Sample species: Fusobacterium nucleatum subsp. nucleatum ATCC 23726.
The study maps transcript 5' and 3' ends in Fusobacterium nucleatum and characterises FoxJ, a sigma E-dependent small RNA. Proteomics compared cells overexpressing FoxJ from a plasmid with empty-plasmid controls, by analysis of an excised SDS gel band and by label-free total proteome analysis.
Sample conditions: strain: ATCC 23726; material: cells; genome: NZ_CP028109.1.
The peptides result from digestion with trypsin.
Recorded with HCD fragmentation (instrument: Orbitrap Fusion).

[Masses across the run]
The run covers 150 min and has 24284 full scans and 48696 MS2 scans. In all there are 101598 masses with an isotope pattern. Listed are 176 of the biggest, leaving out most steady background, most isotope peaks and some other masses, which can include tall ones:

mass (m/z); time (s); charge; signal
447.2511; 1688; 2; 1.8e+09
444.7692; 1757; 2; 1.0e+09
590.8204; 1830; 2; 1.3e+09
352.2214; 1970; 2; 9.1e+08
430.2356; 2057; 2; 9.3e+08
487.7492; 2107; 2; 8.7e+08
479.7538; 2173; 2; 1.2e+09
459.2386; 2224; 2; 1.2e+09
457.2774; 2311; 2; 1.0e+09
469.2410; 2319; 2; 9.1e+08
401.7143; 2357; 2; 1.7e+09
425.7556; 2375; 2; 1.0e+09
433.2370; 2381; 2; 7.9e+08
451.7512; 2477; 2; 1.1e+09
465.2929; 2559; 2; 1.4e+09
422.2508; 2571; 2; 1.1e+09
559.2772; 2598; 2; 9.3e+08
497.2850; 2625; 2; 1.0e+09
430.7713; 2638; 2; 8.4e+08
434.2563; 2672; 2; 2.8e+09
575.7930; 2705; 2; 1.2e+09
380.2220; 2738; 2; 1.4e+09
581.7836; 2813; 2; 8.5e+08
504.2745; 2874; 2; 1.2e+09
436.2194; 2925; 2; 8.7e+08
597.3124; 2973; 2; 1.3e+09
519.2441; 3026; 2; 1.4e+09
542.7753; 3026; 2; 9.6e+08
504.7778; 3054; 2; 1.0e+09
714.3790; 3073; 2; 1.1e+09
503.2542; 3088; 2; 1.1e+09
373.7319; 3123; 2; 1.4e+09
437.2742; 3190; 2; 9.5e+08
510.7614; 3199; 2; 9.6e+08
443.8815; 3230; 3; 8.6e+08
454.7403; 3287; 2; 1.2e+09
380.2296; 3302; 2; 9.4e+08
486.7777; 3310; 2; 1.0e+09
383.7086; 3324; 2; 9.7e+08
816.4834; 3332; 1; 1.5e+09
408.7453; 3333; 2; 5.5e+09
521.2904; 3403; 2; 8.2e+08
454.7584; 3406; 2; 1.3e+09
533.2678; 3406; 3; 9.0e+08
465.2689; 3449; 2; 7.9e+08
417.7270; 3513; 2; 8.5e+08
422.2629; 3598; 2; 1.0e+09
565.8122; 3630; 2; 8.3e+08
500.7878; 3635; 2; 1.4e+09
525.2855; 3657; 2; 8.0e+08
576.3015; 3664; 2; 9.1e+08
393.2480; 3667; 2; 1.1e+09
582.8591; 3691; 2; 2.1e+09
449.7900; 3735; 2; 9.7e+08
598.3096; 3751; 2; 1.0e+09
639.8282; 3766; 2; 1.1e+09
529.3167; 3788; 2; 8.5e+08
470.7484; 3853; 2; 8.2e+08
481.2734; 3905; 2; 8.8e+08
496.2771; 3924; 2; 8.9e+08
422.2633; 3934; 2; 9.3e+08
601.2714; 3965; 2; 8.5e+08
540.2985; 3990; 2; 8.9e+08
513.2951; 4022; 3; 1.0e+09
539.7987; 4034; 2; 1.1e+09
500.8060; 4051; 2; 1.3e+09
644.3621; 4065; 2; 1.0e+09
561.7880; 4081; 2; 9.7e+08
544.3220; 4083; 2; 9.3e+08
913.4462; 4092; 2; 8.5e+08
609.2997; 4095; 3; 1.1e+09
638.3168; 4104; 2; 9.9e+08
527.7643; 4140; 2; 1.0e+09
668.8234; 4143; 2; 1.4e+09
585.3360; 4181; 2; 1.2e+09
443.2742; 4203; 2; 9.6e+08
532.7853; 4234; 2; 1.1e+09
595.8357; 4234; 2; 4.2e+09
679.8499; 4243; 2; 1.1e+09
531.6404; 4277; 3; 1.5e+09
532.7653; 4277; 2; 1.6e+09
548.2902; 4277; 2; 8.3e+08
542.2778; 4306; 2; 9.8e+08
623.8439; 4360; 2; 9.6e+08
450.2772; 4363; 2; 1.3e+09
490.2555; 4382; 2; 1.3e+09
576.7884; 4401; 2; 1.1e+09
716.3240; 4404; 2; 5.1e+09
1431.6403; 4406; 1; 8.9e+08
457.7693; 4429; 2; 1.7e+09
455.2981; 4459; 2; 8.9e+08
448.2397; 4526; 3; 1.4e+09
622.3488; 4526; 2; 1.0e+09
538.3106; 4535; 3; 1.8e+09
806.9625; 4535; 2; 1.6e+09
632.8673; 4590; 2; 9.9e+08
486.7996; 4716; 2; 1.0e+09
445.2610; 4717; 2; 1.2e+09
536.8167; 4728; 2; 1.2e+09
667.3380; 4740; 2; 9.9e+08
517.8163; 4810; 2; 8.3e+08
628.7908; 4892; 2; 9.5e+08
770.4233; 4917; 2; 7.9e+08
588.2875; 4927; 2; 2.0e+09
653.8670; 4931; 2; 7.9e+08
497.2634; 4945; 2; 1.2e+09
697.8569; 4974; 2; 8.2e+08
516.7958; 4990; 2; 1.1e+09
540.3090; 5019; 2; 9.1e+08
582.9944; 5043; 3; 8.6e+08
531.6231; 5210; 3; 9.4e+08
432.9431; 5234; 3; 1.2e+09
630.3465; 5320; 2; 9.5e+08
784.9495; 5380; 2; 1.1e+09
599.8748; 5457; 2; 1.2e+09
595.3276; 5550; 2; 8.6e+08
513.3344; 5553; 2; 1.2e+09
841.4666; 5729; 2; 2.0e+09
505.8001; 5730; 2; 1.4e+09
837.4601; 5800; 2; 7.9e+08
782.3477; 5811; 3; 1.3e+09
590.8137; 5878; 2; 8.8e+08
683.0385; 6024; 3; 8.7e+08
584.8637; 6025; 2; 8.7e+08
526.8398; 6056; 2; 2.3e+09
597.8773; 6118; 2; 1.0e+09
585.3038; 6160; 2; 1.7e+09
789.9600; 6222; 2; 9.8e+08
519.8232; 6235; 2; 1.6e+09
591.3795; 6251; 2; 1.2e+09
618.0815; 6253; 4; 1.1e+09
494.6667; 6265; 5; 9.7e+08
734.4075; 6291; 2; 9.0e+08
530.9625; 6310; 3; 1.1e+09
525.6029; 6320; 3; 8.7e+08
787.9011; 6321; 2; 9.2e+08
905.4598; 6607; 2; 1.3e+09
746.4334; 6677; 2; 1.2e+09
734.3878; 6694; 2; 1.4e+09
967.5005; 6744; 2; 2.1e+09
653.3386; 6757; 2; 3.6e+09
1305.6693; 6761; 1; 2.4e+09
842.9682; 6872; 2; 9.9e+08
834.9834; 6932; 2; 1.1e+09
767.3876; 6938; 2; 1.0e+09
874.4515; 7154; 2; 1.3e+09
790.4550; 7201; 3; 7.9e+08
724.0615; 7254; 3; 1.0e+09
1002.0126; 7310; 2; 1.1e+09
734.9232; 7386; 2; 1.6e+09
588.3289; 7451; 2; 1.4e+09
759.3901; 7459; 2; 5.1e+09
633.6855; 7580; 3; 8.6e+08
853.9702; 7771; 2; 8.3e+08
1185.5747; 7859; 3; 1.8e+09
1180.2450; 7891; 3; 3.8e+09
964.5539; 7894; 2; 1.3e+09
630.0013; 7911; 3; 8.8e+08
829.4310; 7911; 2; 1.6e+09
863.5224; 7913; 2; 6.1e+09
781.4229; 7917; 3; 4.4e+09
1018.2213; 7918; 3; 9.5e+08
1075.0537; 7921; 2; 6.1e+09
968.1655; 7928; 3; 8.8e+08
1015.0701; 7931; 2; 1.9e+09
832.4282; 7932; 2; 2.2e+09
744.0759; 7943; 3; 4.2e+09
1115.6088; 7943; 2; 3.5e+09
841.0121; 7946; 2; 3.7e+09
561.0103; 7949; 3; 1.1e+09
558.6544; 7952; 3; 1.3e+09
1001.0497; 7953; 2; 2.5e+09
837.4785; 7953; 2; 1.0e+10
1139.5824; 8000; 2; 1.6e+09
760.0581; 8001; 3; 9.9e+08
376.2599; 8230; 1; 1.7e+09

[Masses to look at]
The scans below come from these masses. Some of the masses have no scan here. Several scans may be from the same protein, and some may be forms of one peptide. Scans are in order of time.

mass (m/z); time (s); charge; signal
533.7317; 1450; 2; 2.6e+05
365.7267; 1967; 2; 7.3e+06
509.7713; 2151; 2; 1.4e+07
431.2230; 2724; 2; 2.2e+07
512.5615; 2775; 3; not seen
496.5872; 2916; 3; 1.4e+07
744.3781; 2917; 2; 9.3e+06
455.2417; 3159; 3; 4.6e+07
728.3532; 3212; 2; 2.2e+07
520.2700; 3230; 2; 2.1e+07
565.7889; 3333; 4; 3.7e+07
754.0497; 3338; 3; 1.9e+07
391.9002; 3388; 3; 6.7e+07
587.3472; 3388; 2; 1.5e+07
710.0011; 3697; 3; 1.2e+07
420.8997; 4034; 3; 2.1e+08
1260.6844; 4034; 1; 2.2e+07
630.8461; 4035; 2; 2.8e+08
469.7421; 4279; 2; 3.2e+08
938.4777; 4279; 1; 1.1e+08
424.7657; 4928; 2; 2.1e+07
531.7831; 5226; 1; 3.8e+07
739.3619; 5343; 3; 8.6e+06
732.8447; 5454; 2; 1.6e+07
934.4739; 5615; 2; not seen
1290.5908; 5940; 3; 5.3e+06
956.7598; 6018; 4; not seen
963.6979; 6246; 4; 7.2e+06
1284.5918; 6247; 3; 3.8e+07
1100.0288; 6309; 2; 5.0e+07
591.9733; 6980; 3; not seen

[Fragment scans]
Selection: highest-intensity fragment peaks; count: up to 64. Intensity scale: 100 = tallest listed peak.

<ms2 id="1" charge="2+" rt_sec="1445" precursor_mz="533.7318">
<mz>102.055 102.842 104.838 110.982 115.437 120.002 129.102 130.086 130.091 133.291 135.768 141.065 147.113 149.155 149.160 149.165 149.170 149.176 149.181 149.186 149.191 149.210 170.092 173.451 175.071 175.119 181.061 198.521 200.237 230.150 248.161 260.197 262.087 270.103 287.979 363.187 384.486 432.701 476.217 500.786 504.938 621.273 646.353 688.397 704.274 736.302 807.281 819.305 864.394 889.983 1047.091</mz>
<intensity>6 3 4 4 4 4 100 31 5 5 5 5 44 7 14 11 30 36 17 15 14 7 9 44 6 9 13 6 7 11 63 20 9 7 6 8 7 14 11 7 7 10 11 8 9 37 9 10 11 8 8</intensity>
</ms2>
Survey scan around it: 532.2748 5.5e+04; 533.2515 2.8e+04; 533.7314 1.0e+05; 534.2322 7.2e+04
Best candidate: DSKDEEDTK 0.99
From: Nitroreductase family protein (HMPREF0397_0979, D5RCP4)
What each peak is: Imm-E 102.055, y1-H2O 129.102, y1-NH3 130.086, y1 147.113, a2 175.071, y2-H2O 230.150, y2 248.161, y3 363.187, y7++ 432.701, y8++ 476.217, y5 621.273, b6 704.274, y6 736.302, b7 819.305, y7 864.394

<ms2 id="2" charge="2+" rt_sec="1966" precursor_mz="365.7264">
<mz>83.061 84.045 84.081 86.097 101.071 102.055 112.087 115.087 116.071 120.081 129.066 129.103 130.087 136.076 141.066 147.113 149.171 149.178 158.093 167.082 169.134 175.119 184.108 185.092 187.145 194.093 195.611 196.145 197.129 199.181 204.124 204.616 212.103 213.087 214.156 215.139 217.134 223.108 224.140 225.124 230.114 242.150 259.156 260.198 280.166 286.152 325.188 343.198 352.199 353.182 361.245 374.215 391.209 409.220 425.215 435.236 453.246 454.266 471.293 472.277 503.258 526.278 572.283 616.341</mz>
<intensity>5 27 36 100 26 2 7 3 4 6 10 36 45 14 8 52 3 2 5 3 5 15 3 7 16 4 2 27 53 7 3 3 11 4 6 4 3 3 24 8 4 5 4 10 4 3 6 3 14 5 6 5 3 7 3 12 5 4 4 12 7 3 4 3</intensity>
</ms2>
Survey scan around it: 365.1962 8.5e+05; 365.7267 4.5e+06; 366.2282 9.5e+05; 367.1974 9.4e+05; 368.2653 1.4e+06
Best candidate: no confident match

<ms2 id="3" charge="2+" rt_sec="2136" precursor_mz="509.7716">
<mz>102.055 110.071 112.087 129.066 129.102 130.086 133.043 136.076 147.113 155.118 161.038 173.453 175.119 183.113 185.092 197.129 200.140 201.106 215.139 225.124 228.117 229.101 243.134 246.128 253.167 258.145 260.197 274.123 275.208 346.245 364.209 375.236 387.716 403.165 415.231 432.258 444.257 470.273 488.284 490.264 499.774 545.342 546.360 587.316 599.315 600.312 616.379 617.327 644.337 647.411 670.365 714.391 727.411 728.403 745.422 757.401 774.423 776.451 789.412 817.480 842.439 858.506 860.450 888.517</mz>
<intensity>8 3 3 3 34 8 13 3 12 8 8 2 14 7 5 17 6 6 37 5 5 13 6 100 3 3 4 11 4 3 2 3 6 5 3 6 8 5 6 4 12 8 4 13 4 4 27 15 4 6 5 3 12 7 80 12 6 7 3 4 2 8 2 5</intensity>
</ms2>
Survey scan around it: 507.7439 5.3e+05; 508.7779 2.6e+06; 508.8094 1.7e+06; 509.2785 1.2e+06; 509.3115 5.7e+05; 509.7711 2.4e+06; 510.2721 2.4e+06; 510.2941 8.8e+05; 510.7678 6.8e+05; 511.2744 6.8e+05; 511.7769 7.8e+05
Best candidate: C[Carbamidomethyl]IEAIREK 0.99
From: 3-keto-5-aminohexanoate cleavage enzyme (kce, Q8RHX2)
What each peak is: Imm-E 102.055, Imm-R-NH3 112.087, y1-H2O 129.102, y1-NH3 130.086, a1 133.043, y1 147.113, int IE-CO 215.139, int IE-H2O 225.124, int IE 243.134, a2 246.128, y2-H2O 258.145, b2 274.123, y6-H2O++ 364.209, b3 403.165, y3-NH3 415.231, y3 432.258, int EAIR 470.273, y4 545.342, y5 616.379, y6-H2O 727.411, y6 745.422, y7 858.506

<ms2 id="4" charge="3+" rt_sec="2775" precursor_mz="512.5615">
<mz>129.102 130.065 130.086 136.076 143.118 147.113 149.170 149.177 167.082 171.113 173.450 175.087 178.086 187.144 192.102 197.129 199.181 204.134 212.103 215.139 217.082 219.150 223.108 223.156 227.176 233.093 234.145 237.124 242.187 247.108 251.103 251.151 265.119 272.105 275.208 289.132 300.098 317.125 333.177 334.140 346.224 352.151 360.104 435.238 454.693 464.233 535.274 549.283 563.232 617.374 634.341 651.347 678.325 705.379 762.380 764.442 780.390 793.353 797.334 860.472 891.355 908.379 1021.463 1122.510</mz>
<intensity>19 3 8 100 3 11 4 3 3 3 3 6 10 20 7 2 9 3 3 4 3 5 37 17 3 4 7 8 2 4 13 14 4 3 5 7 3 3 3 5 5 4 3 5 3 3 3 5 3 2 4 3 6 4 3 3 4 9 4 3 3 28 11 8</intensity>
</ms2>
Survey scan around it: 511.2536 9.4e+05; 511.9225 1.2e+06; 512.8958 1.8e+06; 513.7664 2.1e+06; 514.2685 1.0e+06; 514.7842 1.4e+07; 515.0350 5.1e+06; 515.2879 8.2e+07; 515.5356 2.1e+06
Best candidate: YSYTIDDENC[Carbamidomethyl]KK 0.99
From: Nitroreductase family protein (HMPREF0397_0979, D5RCP4)
What each peak is: y1-H2O 129.102, y1-NH3 130.086, Imm-Y 136.076, y1 147.113, int TI-CO 187.144, int TI-H2O 197.129, int TI 215.139, a2 223.108, b2-H2O 233.093, int YT-CO 237.124, int YT-H2O 247.108, b2 251.103, int YT 265.119, y2 275.208, int C[Carbamidomethyl]K 289.132, int SYT-H2O 334.140, int SYT 352.151, int DDE 360.104, y3 435.238, y7++ 454.693, y4 549.283, y5 678.325, y6 793.353, y7-NH3 891.355, y7 908.379, y8 1021.463, y9 1122.510

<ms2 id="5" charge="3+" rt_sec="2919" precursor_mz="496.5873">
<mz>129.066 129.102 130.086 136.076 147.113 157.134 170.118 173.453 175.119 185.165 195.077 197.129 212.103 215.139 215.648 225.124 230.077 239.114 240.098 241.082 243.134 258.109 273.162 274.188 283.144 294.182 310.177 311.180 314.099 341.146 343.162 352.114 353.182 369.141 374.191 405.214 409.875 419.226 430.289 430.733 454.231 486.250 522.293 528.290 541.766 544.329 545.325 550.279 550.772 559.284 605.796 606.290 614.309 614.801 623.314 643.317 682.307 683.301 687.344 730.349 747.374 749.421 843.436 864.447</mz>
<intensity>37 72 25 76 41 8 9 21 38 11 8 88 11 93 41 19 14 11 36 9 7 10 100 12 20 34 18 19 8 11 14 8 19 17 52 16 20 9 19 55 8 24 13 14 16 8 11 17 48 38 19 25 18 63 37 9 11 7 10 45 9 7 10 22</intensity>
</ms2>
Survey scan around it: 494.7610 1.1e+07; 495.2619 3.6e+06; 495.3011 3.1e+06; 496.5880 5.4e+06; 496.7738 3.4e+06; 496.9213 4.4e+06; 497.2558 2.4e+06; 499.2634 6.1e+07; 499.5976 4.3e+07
Best candidate: EIQQEISDDRVR 0.99
From: MORN repeat protein (HMPREF0397_1469, D5RE34)
What each peak is: y1 175.119, a2 215.139, y3++ 215.648, b2-H2O 225.124, int QE-H2O 240.098, b2 243.134, int QE 258.109, y4++ 273.162, y2 274.188, b3-H2O 353.182, y6++ 374.191, y3 430.289, y7++ 430.733, y8-H2O++ 486.250, y4-NH3 528.290, y9-H2O++ 550.279, y9-NH3++ 550.772, y9++ 559.284, y10-H2O++ 614.309, y10-NH3++ 614.801, y10++ 623.314, y5-NH3 643.317, y6-NH3 730.349, y6 747.374, y7-NH3 843.436

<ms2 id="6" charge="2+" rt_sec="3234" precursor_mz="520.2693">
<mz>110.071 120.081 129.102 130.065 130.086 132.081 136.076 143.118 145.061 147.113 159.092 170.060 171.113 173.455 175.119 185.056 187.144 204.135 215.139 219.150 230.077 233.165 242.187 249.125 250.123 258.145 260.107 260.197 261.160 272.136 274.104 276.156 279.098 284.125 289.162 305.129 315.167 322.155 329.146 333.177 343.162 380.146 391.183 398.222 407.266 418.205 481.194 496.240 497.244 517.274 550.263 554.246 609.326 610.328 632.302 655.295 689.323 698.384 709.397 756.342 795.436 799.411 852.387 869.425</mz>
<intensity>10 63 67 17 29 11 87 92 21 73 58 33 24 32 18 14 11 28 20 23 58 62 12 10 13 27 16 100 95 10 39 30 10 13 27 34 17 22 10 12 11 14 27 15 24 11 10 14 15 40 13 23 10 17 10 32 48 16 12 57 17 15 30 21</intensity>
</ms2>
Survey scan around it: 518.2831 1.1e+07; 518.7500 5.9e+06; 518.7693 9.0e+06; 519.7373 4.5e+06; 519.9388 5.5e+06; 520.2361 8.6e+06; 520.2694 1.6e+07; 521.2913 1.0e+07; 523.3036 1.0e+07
Best candidate: GIITTYDEK 0.99
From: MORN repeat protein (HMPREF0397_1469, D5RE34)
What each peak is: y1-H2O 129.102, y1-NH3 130.086, Imm-Y 136.076, a2 143.118, y1 147.113, b2 171.113, y2-H2O 258.145, y2 276.156, int TYD 380.146, y3 391.183, int TTYD 481.194, y4 554.246, y5 655.295, y6 756.342, y7 869.425

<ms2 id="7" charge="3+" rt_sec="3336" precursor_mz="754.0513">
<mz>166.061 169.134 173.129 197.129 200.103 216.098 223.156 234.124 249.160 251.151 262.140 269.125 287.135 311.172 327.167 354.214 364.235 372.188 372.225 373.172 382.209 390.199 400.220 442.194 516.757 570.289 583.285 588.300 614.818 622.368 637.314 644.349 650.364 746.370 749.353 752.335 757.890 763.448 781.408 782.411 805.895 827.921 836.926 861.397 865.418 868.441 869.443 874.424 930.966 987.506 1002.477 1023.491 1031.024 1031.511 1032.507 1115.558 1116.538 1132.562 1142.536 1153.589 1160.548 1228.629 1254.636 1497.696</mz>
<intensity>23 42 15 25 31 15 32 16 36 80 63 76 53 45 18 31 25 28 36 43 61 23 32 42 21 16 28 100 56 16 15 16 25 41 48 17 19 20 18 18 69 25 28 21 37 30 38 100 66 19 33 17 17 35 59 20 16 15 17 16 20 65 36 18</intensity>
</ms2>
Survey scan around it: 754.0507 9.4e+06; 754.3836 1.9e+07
Best candidate: AGASIIHLHVREDDGTPTQDK 0.99
From: 3-keto-5-aminohexanoate cleavage enzyme (kce, Q8RHX2)
What each peak is: b3 200.103, int GAS 216.098, int IH-CO 223.156, int IH 251.151, y2 262.140, b4-H2O 269.125, b4 287.135, int PTQ 327.167, int IIH 364.235, y3-H2O 372.188, a5 372.225, y3-NH3 373.172, b5-H2O 382.209, y3 390.199, b5 400.220, int PTQD 442.194, y5-H2O 570.289, y5 588.300, a7 622.368, b7 650.364, y7 746.370, y13++ 749.353, b14++ 757.890, b8 763.448, y14++ 805.895, b16-H2O++ 827.921, b16++ 836.926, y8 861.397, y15-H2O++ 865.418, y15++ 874.424, y16++ 930.966, y17++ 987.506, y18++ 1031.024, y13 1497.696

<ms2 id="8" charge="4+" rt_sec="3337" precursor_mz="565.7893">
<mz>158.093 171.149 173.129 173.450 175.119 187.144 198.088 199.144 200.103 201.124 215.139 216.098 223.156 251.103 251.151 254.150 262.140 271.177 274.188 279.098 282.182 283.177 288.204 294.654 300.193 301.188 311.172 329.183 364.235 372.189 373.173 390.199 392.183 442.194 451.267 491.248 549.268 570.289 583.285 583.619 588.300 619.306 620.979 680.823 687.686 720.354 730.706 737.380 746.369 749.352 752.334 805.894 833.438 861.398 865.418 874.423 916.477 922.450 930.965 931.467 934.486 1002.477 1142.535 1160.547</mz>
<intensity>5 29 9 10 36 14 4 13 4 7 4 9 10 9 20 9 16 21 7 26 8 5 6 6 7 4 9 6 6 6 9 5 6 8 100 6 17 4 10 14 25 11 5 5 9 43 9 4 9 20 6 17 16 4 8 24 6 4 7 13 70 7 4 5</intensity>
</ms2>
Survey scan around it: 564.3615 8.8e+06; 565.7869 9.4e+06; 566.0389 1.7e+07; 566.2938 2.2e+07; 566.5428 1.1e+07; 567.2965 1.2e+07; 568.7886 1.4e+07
The same neutral mass as scan 7, in a different charge state and at about the same time. Recurring here: scan 7's y3, y5, y7, y8, y13++, y14++, y15++ and y16++.
Best candidate: AGASIIHLHVREDDGTPTQDK 0.99
From: 3-keto-5-aminohexanoate cleavage enzyme (kce, Q8RHX2)
What each peak is: int GAS-H2O 198.088, b3 200.103, int GAS 216.098, y2 262.140, y5++ 294.654, int GASI 329.183, int IIH 364.235, y3-H2O 372.189, y3-NH3 373.173, y3 390.199, int PTQD 442.194, int SIIH 451.267, y4 491.248, y5-H2O 570.289, y15+++ 583.285, y15+++ M+1 583.619, y5 588.300, y16+++ 620.979, y12++ 680.823, y18+++ 687.686, y7 746.369, y13++ 749.352, y14++ 805.894, y8 861.398, y15-H2O++ 865.418, y15++ 874.423, y16-NH3++ 922.450, y16++ 930.965, y16++ M+1 931.467

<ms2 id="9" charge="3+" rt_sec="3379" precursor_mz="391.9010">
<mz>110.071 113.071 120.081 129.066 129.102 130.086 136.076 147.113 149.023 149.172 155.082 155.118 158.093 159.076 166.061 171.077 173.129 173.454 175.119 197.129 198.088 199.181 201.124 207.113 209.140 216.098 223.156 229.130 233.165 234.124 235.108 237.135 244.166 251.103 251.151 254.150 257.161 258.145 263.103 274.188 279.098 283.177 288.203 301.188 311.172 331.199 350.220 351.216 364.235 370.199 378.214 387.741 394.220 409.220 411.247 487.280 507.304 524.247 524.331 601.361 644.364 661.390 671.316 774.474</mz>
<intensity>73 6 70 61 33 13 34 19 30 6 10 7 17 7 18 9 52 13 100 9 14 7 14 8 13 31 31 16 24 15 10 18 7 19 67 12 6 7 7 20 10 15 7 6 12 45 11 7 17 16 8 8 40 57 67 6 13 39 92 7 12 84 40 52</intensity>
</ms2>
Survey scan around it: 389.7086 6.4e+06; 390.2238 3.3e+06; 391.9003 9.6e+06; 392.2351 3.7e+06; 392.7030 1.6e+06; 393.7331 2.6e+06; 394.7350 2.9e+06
Compared with scan 7, the neutral mass is about 1086.45 Da lighter. Moved by the same mass, divided by the ion's charge: that scan's y13 to 411.247 (y3 here), y15++ to 331.199 (y5++ here), y16++ to 387.741 (y6++ here).
Best candidate: AGASIIHLHVR 0.98
From: 3-keto-5-aminohexanoate cleavage enzyme (kce, Q8RHX2)
What each peak is: Imm-H 110.071, b2 129.066, y1-NH3 158.093, int AS 159.076, int SI-CO 173.129, y1 175.119, int GAS-H2O 198.088, int SI 201.124, int HV-CO 209.140, int GAS 216.098, int IH-CO 223.156, int HV 237.135, int IH 251.151, y2-NH3 257.161, y2 274.188, y5++ 331.199, int LHV 350.220, int IIH 364.235, y6++ 387.741, y3-NH3 394.220, y3 411.247, int HLHV 487.280, y4-NH3 507.304, y4 524.331, y5-NH3 644.364, y5 661.390, y6 774.474

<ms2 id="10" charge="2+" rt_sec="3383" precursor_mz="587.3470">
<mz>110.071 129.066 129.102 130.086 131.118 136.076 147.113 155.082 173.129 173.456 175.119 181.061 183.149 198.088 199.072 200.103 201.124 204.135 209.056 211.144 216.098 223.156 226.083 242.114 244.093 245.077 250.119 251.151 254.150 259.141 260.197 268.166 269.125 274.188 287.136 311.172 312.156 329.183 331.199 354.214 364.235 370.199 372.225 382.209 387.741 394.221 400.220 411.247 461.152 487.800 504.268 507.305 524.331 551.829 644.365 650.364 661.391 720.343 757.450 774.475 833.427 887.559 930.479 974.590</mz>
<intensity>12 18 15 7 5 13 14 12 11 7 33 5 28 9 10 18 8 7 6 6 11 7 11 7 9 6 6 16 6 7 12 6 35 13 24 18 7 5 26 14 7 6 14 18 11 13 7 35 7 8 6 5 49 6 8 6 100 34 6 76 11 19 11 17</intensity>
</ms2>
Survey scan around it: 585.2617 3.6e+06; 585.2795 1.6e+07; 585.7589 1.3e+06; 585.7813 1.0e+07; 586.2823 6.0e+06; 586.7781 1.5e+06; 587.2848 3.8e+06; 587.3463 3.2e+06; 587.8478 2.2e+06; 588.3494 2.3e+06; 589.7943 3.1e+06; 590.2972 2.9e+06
Same neutral mass as scan 9, at another charge and at about the same time. Shared peaks include that scan's y1, y2, y3, y4, y5, y5++, y6 and y6++.
Best candidate: AGASIIHLHVR 0.99
From: 3-keto-5-aminohexanoate cleavage enzyme (kce, Q8RHX2)
What each peak is: Imm-H 110.071, b2 129.066, int SI-CO 173.129, y1 175.119, int GAS-H2O 198.088, b3 200.103, int SI 201.124, int GAS 216.098, int IH-CO 223.156, int IH 251.151, a4 259.141, b4-H2O 269.125, y2 274.188, b4 287.136, int GASI 329.183, y5++ 331.199, int IIH 364.235, a5 372.225, b5-H2O 382.209, y6++ 387.741, y3-NH3 394.221, b5 400.220, y3 411.247, y8++ 487.800, y4-NH3 507.305, y4 524.331, y10++ 551.829, y5-NH3 644.365, b7 650.364, y5 661.391, y6-NH3 757.450, y6 774.475, y7 887.559, y8 974.590

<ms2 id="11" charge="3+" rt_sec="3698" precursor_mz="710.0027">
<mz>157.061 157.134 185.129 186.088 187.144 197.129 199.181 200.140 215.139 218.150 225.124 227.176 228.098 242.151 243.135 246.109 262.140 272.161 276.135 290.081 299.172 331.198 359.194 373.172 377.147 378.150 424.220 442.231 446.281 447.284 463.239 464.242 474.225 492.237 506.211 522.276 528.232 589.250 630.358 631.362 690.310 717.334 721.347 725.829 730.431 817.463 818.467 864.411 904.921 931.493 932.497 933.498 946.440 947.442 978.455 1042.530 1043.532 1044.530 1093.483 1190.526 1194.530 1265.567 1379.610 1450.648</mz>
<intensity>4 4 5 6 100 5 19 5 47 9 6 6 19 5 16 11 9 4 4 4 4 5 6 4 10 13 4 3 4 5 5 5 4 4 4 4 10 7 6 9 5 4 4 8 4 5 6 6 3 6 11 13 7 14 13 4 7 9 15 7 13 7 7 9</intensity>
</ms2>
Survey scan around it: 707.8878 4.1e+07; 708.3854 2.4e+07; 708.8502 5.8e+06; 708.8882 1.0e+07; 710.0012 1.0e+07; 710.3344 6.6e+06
Best candidate: no confident match

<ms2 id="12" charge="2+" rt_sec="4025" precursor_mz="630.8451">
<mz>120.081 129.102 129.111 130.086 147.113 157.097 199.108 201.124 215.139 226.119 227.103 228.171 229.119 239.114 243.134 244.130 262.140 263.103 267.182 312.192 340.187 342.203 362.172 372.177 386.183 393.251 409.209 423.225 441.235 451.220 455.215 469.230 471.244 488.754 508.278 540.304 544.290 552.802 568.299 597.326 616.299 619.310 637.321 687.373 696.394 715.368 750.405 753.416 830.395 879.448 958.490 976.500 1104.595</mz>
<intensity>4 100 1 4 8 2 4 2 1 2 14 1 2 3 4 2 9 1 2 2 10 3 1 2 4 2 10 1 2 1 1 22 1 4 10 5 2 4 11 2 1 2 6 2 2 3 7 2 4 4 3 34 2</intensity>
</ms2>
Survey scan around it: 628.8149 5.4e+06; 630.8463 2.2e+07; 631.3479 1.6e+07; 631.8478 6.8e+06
Best candidate: GVKPEIEVFDK 0.99
From: 3-keto-5-aminohexanoate cleavage enzyme (kce, Q8RHX2)
What each peak is: Imm-F 120.081, a2 129.102, y1-NH3 130.086, y1 147.113, b2 157.097, int PE-CO 199.108, int EV-CO 201.124, int EI-CO 215.139, int PE 227.103, int VK 228.171, int EV 229.119, int EI 243.134, y2-H2O 244.130, y2 262.140, int FD 263.103, b3-H2O 267.182, int PEI 340.187, int IEV 342.203, int VFD 362.172, int EIE 372.177, y3 409.209, int PEIE 469.230, int EIEV 471.244, y8++ 488.754, y4 508.278, y9-NH3++ 544.290, y9++ 552.802, int PEIEV 568.299, y5-H2O 619.310, y5 637.321, int PEIEVF 715.368, y6 750.405, b7 753.416, y7 879.448, y8-H2O 958.490, y8 976.500, y9 1104.595

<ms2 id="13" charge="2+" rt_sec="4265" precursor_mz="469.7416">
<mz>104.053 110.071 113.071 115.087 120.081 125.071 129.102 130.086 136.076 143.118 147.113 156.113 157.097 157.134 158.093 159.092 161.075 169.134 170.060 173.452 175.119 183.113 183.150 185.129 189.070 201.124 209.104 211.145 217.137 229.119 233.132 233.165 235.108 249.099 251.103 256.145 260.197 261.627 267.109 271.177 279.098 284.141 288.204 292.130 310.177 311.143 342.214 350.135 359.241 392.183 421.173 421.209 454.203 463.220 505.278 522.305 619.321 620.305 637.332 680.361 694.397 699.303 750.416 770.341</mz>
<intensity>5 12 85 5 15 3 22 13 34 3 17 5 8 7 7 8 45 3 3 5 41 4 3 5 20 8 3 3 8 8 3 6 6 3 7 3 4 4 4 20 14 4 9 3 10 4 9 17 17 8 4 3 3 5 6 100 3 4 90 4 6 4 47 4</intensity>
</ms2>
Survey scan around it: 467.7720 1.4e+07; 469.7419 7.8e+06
Best candidate: GMIDYAIR 0.99
From: 3-keto-5-aminohexanoate cleavage enzyme (kce, Q8RHX2)
What each peak is: Imm-M 104.053, Imm-Y 136.076, int AI-CO 157.134, y1-NH3 158.093, a2 161.075, y1 175.119, int AI 185.129, b2 189.070, int ID-CO 201.124, int ID 229.119, int YA 235.108, int DY-CO 251.103, y2-NH3 271.177, int DY 279.098, b3-H2O 284.141, y2 288.204, y3-NH3 342.214, int DYA 350.135, y3 359.241, int IDY 392.183, int IDYA 463.220, y4-NH3 505.278, y4 522.305, y5-H2O 619.321, y5-NH3 620.305, y5 637.332, y6 750.416

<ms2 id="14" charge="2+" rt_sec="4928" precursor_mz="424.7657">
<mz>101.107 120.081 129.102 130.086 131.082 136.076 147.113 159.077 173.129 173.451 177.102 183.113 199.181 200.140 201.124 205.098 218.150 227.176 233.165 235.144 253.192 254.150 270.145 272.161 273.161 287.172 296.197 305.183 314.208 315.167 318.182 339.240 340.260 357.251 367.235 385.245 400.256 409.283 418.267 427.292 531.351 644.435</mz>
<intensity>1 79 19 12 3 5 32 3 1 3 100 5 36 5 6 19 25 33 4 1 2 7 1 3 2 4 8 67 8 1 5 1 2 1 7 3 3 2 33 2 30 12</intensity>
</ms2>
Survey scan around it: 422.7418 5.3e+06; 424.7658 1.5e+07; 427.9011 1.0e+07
Best candidate: GFILISAK 0.99
From: Nitroreductase family protein (HMPREF0397_0979, D5RCP4)
What each peak is: Imm-K 101.107, Imm-F 120.081, y1-H2O 129.102, y1-NH3 130.086, int SA-CO 131.082, y1 147.113, int SA 159.077, a2 177.102, int IL-CO 199.181, y2-H2O 200.140, y2-NH3 201.124, b2 205.098, y2 218.150, int IL 227.176, int ISA-H2O 254.150, int ISA 272.161, y3-H2O 287.172, y3 305.183, y6-NH3++ 314.208, b3 318.182, int ILI 340.260, int LISA 385.245, y4-H2O 400.256, y4 418.267, int ILIS 427.292, y5 531.351, y6 644.435

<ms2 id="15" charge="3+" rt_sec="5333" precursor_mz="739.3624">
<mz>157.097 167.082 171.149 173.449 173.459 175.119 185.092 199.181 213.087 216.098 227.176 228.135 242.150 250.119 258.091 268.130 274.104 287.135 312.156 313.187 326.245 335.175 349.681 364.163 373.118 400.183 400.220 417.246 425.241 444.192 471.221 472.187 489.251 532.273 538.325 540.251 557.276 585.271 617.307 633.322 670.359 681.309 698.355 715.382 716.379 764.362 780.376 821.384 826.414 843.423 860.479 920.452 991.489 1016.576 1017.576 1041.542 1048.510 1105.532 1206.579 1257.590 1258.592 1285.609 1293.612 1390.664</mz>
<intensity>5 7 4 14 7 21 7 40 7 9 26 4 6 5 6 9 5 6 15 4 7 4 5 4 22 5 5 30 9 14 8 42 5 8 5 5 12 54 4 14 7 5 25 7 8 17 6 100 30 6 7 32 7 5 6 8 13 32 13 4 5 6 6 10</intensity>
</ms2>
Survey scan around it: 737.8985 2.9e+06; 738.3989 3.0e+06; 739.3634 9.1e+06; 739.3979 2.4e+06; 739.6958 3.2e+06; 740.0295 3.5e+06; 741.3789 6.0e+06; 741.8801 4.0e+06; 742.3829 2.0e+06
Best candidate: C[Carbamidomethyl]PDVIIQPSTGGAVGMTDLER 0.99
From: 3-keto-5-aminohexanoate cleavage enzyme (kce, Q8RHX2)
What each peak is: int VG 157.097, int PS-H2O 167.082, y1 175.119, int PS 185.092, int PD 213.087, int TGG 216.098, int GAV 228.135, int IQ 242.150, b2 258.091, y2-NH3 287.135, int PDV 312.156, b3 373.118, int PSTGG 400.183, y3-NH3 400.220, y3 417.246, int PDVI 425.241, a4 444.192, int PSTGGA 471.221, b4 472.187, y4 532.273, int PDVII 538.325, a5 557.276, b5 585.271, y5 633.322, a6 670.359, b6 698.355, y6 764.362, y7 821.384, b7 826.414, y8 920.452, y9 991.489, y10 1048.510, y11 1105.532, y12 1206.579, y13 1293.612, y14 1390.664
Apparently also in the isolation window: LIVVNSLKDEPDIVQM[Oxidation]AGMK (3+), giving b2 227.176, b3 326.245, y3 335.175, y6 681.309, y7 780.376

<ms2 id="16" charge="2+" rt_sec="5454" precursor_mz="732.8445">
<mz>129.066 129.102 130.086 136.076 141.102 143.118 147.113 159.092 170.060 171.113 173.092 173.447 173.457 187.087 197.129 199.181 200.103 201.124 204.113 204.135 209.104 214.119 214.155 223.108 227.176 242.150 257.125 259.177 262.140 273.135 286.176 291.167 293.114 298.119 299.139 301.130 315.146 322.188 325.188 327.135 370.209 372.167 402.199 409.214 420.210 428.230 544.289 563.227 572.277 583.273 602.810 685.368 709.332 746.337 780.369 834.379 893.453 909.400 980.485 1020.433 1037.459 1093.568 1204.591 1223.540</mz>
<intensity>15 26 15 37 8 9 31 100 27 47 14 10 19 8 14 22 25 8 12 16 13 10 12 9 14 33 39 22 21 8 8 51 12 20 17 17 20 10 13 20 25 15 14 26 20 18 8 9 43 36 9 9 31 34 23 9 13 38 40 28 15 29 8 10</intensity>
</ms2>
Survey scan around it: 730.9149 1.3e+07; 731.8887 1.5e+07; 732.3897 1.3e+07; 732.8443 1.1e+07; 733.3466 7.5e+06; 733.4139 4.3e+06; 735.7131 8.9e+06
Best candidate: AGIWQYYYESGK 0.99
From: MORN repeat protein (HMPREF0397_1469, D5RE34)
What each peak is: b2 129.066, y1-H2O 129.102, y1-NH3 130.086, Imm-Y 136.076, y1 147.113, Imm-W 159.092, y2 204.135, a3 214.155, b3 242.150, y3 291.167, y4-H2O 402.199, y4 420.210, b4 428.230, y5 583.273, y6 746.337, y7 909.400, y8-NH3 1020.433, y8 1037.459, y9 1223.540
Apparently also in the isolation window: IGAQLSLAHYFDK (2+), giving b2 171.113, y2 262.140, b4 370.209, y4 572.277, y5 709.332, y6 780.369, y7 893.453, y8 980.485, y9 1093.568

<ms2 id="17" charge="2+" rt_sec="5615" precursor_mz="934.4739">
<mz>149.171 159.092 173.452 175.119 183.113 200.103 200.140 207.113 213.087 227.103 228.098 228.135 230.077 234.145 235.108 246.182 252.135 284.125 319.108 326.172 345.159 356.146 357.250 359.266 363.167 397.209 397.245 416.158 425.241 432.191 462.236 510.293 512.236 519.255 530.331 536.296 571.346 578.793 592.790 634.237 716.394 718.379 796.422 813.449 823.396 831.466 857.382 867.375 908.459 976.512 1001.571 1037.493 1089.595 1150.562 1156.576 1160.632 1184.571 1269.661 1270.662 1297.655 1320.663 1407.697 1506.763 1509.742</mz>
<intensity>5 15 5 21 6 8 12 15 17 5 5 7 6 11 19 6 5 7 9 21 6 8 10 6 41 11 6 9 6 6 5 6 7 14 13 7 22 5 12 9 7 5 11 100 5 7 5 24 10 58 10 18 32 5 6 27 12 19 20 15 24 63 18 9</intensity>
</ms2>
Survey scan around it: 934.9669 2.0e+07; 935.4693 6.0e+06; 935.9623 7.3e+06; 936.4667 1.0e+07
Best candidate: KAFEEILGLPEEYDSK 0.90
From: Nitroreductase family protein (HMPREF0397_0979, D5RCP4)
What each peak is: b2-NH3 183.113, b2 200.140, y2 234.145, int PEE 356.146, int GLPE 397.209, y4 512.236, int PEEYD 634.237, b6 718.379, b7-H2O 813.449, b7 831.466, y7 867.375, b9 1001.571, y10 1150.562

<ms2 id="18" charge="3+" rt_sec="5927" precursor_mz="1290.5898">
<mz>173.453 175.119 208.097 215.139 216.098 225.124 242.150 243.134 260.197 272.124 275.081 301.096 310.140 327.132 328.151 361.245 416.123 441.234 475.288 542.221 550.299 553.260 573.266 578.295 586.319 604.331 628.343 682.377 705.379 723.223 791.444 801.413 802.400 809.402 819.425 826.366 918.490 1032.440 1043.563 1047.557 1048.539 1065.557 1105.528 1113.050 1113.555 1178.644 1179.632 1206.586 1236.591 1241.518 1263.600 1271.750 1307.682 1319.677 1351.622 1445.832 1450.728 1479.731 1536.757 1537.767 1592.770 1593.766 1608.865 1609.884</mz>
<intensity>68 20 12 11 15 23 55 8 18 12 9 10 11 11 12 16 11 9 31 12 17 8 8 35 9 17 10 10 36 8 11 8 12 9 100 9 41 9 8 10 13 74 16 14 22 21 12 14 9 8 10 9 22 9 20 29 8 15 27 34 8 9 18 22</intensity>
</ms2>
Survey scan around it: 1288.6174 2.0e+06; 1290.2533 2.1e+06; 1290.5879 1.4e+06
Best candidate: LQPTELHPEM[Oxidation]ATLDC[Carbamidomethyl]GTC[Carbamidomethyl]NFGGDEIFVNTENTIK isolated at M+2 0.75 / LQPTELHPEM[Oxidation]ATLDC[Carbamidomethyl]GTC[Carbamidomethyl]N[Deamidated]FGGDEIFVNTENTIK isolated at M+1 0.15
Either deamidation, or the instrument picked a heavier isotope.
From: 3-keto-5-aminohexanoate cleavage enzyme (kce, Q8RHX2)
What each peak is, taking the likeliest candidate: int TL 215.139, int NT 216.098, b2-NH3 225.124, b2 242.150, int EL 243.134, y2 260.197, int C[Carbamidomethyl]N 275.081, int PTE-H2O 310.140, int PTE 328.151, y3 361.245, int PTEL 441.234, y4 475.288, int PTELH 578.295, y5-H2O 586.319, y5 604.331, b6 682.377, y6 705.379, y8 918.490, y9-H2O 1047.557, y9-NH3 1048.539, y9 1065.557, y10 1178.644, b11 1263.600, y11 1307.682, y13 1479.731, y14 1536.757, y14 M+1 1537.767, b14 1592.770, b14 M+1 1593.766

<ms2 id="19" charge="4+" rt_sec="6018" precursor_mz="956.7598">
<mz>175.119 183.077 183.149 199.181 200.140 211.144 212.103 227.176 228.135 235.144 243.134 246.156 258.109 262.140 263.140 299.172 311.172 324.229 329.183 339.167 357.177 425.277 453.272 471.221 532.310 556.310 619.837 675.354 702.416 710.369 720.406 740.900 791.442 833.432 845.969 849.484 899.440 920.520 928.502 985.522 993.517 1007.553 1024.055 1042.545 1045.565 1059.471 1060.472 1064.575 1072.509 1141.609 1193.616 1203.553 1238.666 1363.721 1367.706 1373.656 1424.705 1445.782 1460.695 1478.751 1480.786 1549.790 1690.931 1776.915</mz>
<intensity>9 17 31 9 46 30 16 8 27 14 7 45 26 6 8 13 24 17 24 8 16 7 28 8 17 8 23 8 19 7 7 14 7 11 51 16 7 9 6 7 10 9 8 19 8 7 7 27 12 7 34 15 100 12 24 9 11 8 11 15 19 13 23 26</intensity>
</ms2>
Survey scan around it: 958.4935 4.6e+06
Best candidate: none found

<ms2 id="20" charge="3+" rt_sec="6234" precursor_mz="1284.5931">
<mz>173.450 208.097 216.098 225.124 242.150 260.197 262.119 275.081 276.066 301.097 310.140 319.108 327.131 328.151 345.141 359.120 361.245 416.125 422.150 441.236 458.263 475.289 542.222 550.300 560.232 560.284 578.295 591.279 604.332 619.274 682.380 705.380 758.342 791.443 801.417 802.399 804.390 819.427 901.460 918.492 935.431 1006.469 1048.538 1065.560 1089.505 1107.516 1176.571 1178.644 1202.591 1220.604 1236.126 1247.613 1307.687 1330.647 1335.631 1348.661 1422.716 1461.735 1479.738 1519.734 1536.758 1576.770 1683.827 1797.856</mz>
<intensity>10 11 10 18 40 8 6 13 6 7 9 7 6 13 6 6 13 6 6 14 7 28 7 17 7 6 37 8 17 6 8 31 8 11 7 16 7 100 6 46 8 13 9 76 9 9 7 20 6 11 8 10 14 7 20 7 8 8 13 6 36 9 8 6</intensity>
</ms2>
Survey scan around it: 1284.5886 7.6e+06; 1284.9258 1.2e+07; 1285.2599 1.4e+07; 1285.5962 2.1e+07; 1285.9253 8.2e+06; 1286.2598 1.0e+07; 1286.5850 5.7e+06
Best candidate: LQPTELHPEMATLDC[Carbamidomethyl]GTC[Carbamidomethyl]NFGGDEIFVNTENTIK 0.99
From: 3-keto-5-aminohexanoate cleavage enzyme (kce, Q8RHX2)
What each peak is: int NT 216.098, b2-NH3 225.124, b2 242.150, y2 260.197, int NF 262.119, int C[Carbamidomethyl]N 275.081, int DC[Carbamidomethyl] 276.066, int C[Carbamidomethyl]GT-H2O 301.097, int PTE-H2O 310.140, int C[Carbamidomethyl]GT 319.108, int NTE-H2O 327.131, int PTE 328.151, int NTE 345.141, int GGDE 359.120, y3 361.245, int C[Carbamidomethyl]NF 422.150, int PTEL 441.236, y4-NH3 458.263, y4 475.289, int PTELH 578.295, y5 604.332, b6 682.380, y6 705.380, y8-NH3 901.460, y8 918.492, y9-NH3 1048.538, y9 1065.560, b10 1176.571, y10 1178.644, b11 1247.613, y11 1307.687, b12-H2O 1330.647, b12 1348.661, y12 1422.716, b13 1461.735, y13 1479.738, y14-NH3 1519.734, y14 1536.758, b14 1576.770, y15 1683.827, y16 1797.856

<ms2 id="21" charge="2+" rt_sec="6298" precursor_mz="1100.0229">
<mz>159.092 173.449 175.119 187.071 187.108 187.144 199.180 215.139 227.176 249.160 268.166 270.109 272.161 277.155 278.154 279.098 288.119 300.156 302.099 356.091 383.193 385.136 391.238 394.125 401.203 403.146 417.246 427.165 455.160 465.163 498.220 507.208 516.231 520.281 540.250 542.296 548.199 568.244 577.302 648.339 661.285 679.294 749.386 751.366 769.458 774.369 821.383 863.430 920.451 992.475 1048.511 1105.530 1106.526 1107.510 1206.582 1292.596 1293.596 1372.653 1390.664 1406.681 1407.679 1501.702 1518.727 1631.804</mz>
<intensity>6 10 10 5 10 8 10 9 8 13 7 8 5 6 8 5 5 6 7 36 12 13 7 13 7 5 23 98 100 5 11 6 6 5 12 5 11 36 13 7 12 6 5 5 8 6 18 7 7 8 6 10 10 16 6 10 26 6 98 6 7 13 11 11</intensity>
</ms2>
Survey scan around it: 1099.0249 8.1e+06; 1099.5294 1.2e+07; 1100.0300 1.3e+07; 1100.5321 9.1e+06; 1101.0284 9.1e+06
Against scan 15, this peptide measures about 17.03 Da lighter. The peaks in common include that scan's y1, y3, y7, y8, y10, y11, y12 and y14. Moved by the same mass: that scan's b3 to 356.091, b4 to 455.160, b5 to 568.244.
Best candidate: C[Pyro-carbamidomethyl]PDVIIQPSTGGAVGMTDLER 0.70
From: 3-keto-5-aminohexanoate cleavage enzyme (kce, Q8RHX2), if the peptide is right
What each peak is: y1 175.119, int II-CO 199.180, int II 227.176, b3 356.091, y3 417.246, a4 427.165, b4 455.160, a5 540.250, b5 568.244, y7 821.383, y8 920.451, y10 1048.511, y11 1105.530, y11 M+1 1106.526, y12 1206.582, y14-H2O 1372.653, y14 1390.664, y15-NH3 1501.702, y15 1518.727, y16 1631.804

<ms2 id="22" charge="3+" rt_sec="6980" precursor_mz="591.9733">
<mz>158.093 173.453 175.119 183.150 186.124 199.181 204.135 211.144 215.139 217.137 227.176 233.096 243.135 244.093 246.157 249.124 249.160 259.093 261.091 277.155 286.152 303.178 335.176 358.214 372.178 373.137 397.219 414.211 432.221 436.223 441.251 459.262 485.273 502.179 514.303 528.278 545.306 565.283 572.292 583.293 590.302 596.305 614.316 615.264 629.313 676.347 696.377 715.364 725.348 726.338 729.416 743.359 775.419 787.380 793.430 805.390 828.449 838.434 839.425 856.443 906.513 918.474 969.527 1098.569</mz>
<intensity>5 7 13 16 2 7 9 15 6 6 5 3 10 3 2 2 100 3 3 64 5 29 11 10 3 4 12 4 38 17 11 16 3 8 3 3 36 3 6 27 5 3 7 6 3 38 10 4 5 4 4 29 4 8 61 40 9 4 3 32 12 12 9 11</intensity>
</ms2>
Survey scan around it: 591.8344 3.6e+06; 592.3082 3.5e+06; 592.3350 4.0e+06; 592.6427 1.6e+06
Best candidate: KINEEEILEMLEGAR 0.99
From: Nitroreductase family protein (HMPREF0397_0979, D5RCP4)
What each peak is: y1-NH3 158.093, y1 175.119, int IL-CO 199.181, int EI-CO 215.139, int IL 227.176, int EM-CO 233.096, int EI 243.135, int NE 244.093, y2 246.157, int EE 259.093, int EM 261.091, y3-NH3 286.152, y3 303.178, int EEI 372.178, int NEE 373.137, y4-H2O 414.211, y4 432.221, b4 485.273, int NEEE 502.179, y5-NH3 528.278, y5 545.306, y10-NH3++ 572.292, b5-H2O 596.305, b5 614.316, y6 676.347, a6 715.364, b6-H2O 725.348, b6-NH3 726.338, b6 743.359, y7-H2O 787.380, y7 805.390, a7 828.449, b7-H2O 838.434, b7 856.443, y8 918.474, b8 969.527, b9 1098.569

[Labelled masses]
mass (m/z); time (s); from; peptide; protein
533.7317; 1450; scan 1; DSKDEEDTK; Nitroreductase family protein (D5RCP4)
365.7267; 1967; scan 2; no label; -
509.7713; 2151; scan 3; C[Carbamidomethyl]IEAIREK; kce
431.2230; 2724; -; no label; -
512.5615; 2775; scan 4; YSYTIDDENC[Carbamidomethyl]KK; Nitroreductase family protein (D5RCP4)
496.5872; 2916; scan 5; EIQQEISDDRVR; MORN repeat protein (D5RE34)
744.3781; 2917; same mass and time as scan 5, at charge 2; EIQQEISDDRVR; MORN repeat protein (D5RE34)
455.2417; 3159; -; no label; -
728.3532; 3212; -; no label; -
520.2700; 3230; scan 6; GIITTYDEK; MORN repeat protein (D5RE34)
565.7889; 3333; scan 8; AGASIIHLHVREDDGTPTQDK; kce
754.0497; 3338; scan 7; AGASIIHLHVREDDGTPTQDK; kce
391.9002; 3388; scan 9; AGASIIHLHVR; kce
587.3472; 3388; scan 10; AGASIIHLHVR; kce
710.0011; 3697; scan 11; no label; -
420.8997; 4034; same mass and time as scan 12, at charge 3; GVKPEIEVFDK; kce
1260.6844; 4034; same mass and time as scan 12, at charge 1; GVKPEIEVFDK; kce
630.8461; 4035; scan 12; GVKPEIEVFDK; kce
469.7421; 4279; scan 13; GMIDYAIR; kce
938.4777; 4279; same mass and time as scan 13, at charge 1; GMIDYAIR; kce
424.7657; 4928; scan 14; GFILISAK; Nitroreductase family protein (D5RCP4)
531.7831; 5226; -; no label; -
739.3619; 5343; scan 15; C[Carbamidomethyl]PDVIIQPSTGGAVGMTDLER; kce
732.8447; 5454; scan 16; AGIWQYYYESGK; MORN repeat protein (D5RE34)
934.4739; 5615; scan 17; KAFEEILGLPEEYDSK; Nitroreductase family protein (D5RCP4)
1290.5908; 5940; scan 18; LQPTELHPEM[Oxidation]ATLDC[Carbamidomethyl]GTC[Carbamidomethyl]NFGGDEIFVNTENTIK isolated at M+2 (uncertain); kce
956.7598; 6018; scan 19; no label; -
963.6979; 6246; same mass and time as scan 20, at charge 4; LQPTELHPEMATLDC[Carbamidomethyl]GTC[Carbamidomethyl]NFGGDEIFVNTENTIK; kce
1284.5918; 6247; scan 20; LQPTELHPEMATLDC[Carbamidomethyl]GTC[Carbamidomethyl]NFGGDEIFVNTENTIK; kce
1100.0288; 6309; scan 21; C[Pyro-carbamidomethyl]PDVIIQPSTGGAVGMTDLER (uncertain); kce, if the peptide is right
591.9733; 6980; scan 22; KINEEEILEMLEGAR; Nitroreductase family protein (D5RCP4)

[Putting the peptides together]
- Scans 1, 4, 14, 17 and 22: 5 peptides of Nitroreductase family protein (HMPREF0397_0979, D5RCP4). These scans cover residues 19-33, 46-57, 82-89, 130-145 and 161-169 of its 192 residues.
- Scans 3, 7, 8, 9, 10, 12, 13, 15, 18 and 20: 7 peptides of 3-keto-5-aminohexanoate cleavage enzyme (kce, Q8RHX2). These scans cover residues 41-61, 67-129 and 139-157 of its 272 residues. Scan 21 may belong here too.
- Scans 5, 6 and 16: 3 peptides of MORN repeat protein (HMPREF0397_1469, D5RE34). These scans cover residues 67-78, 138-146 and 164-175 of its 181 residues.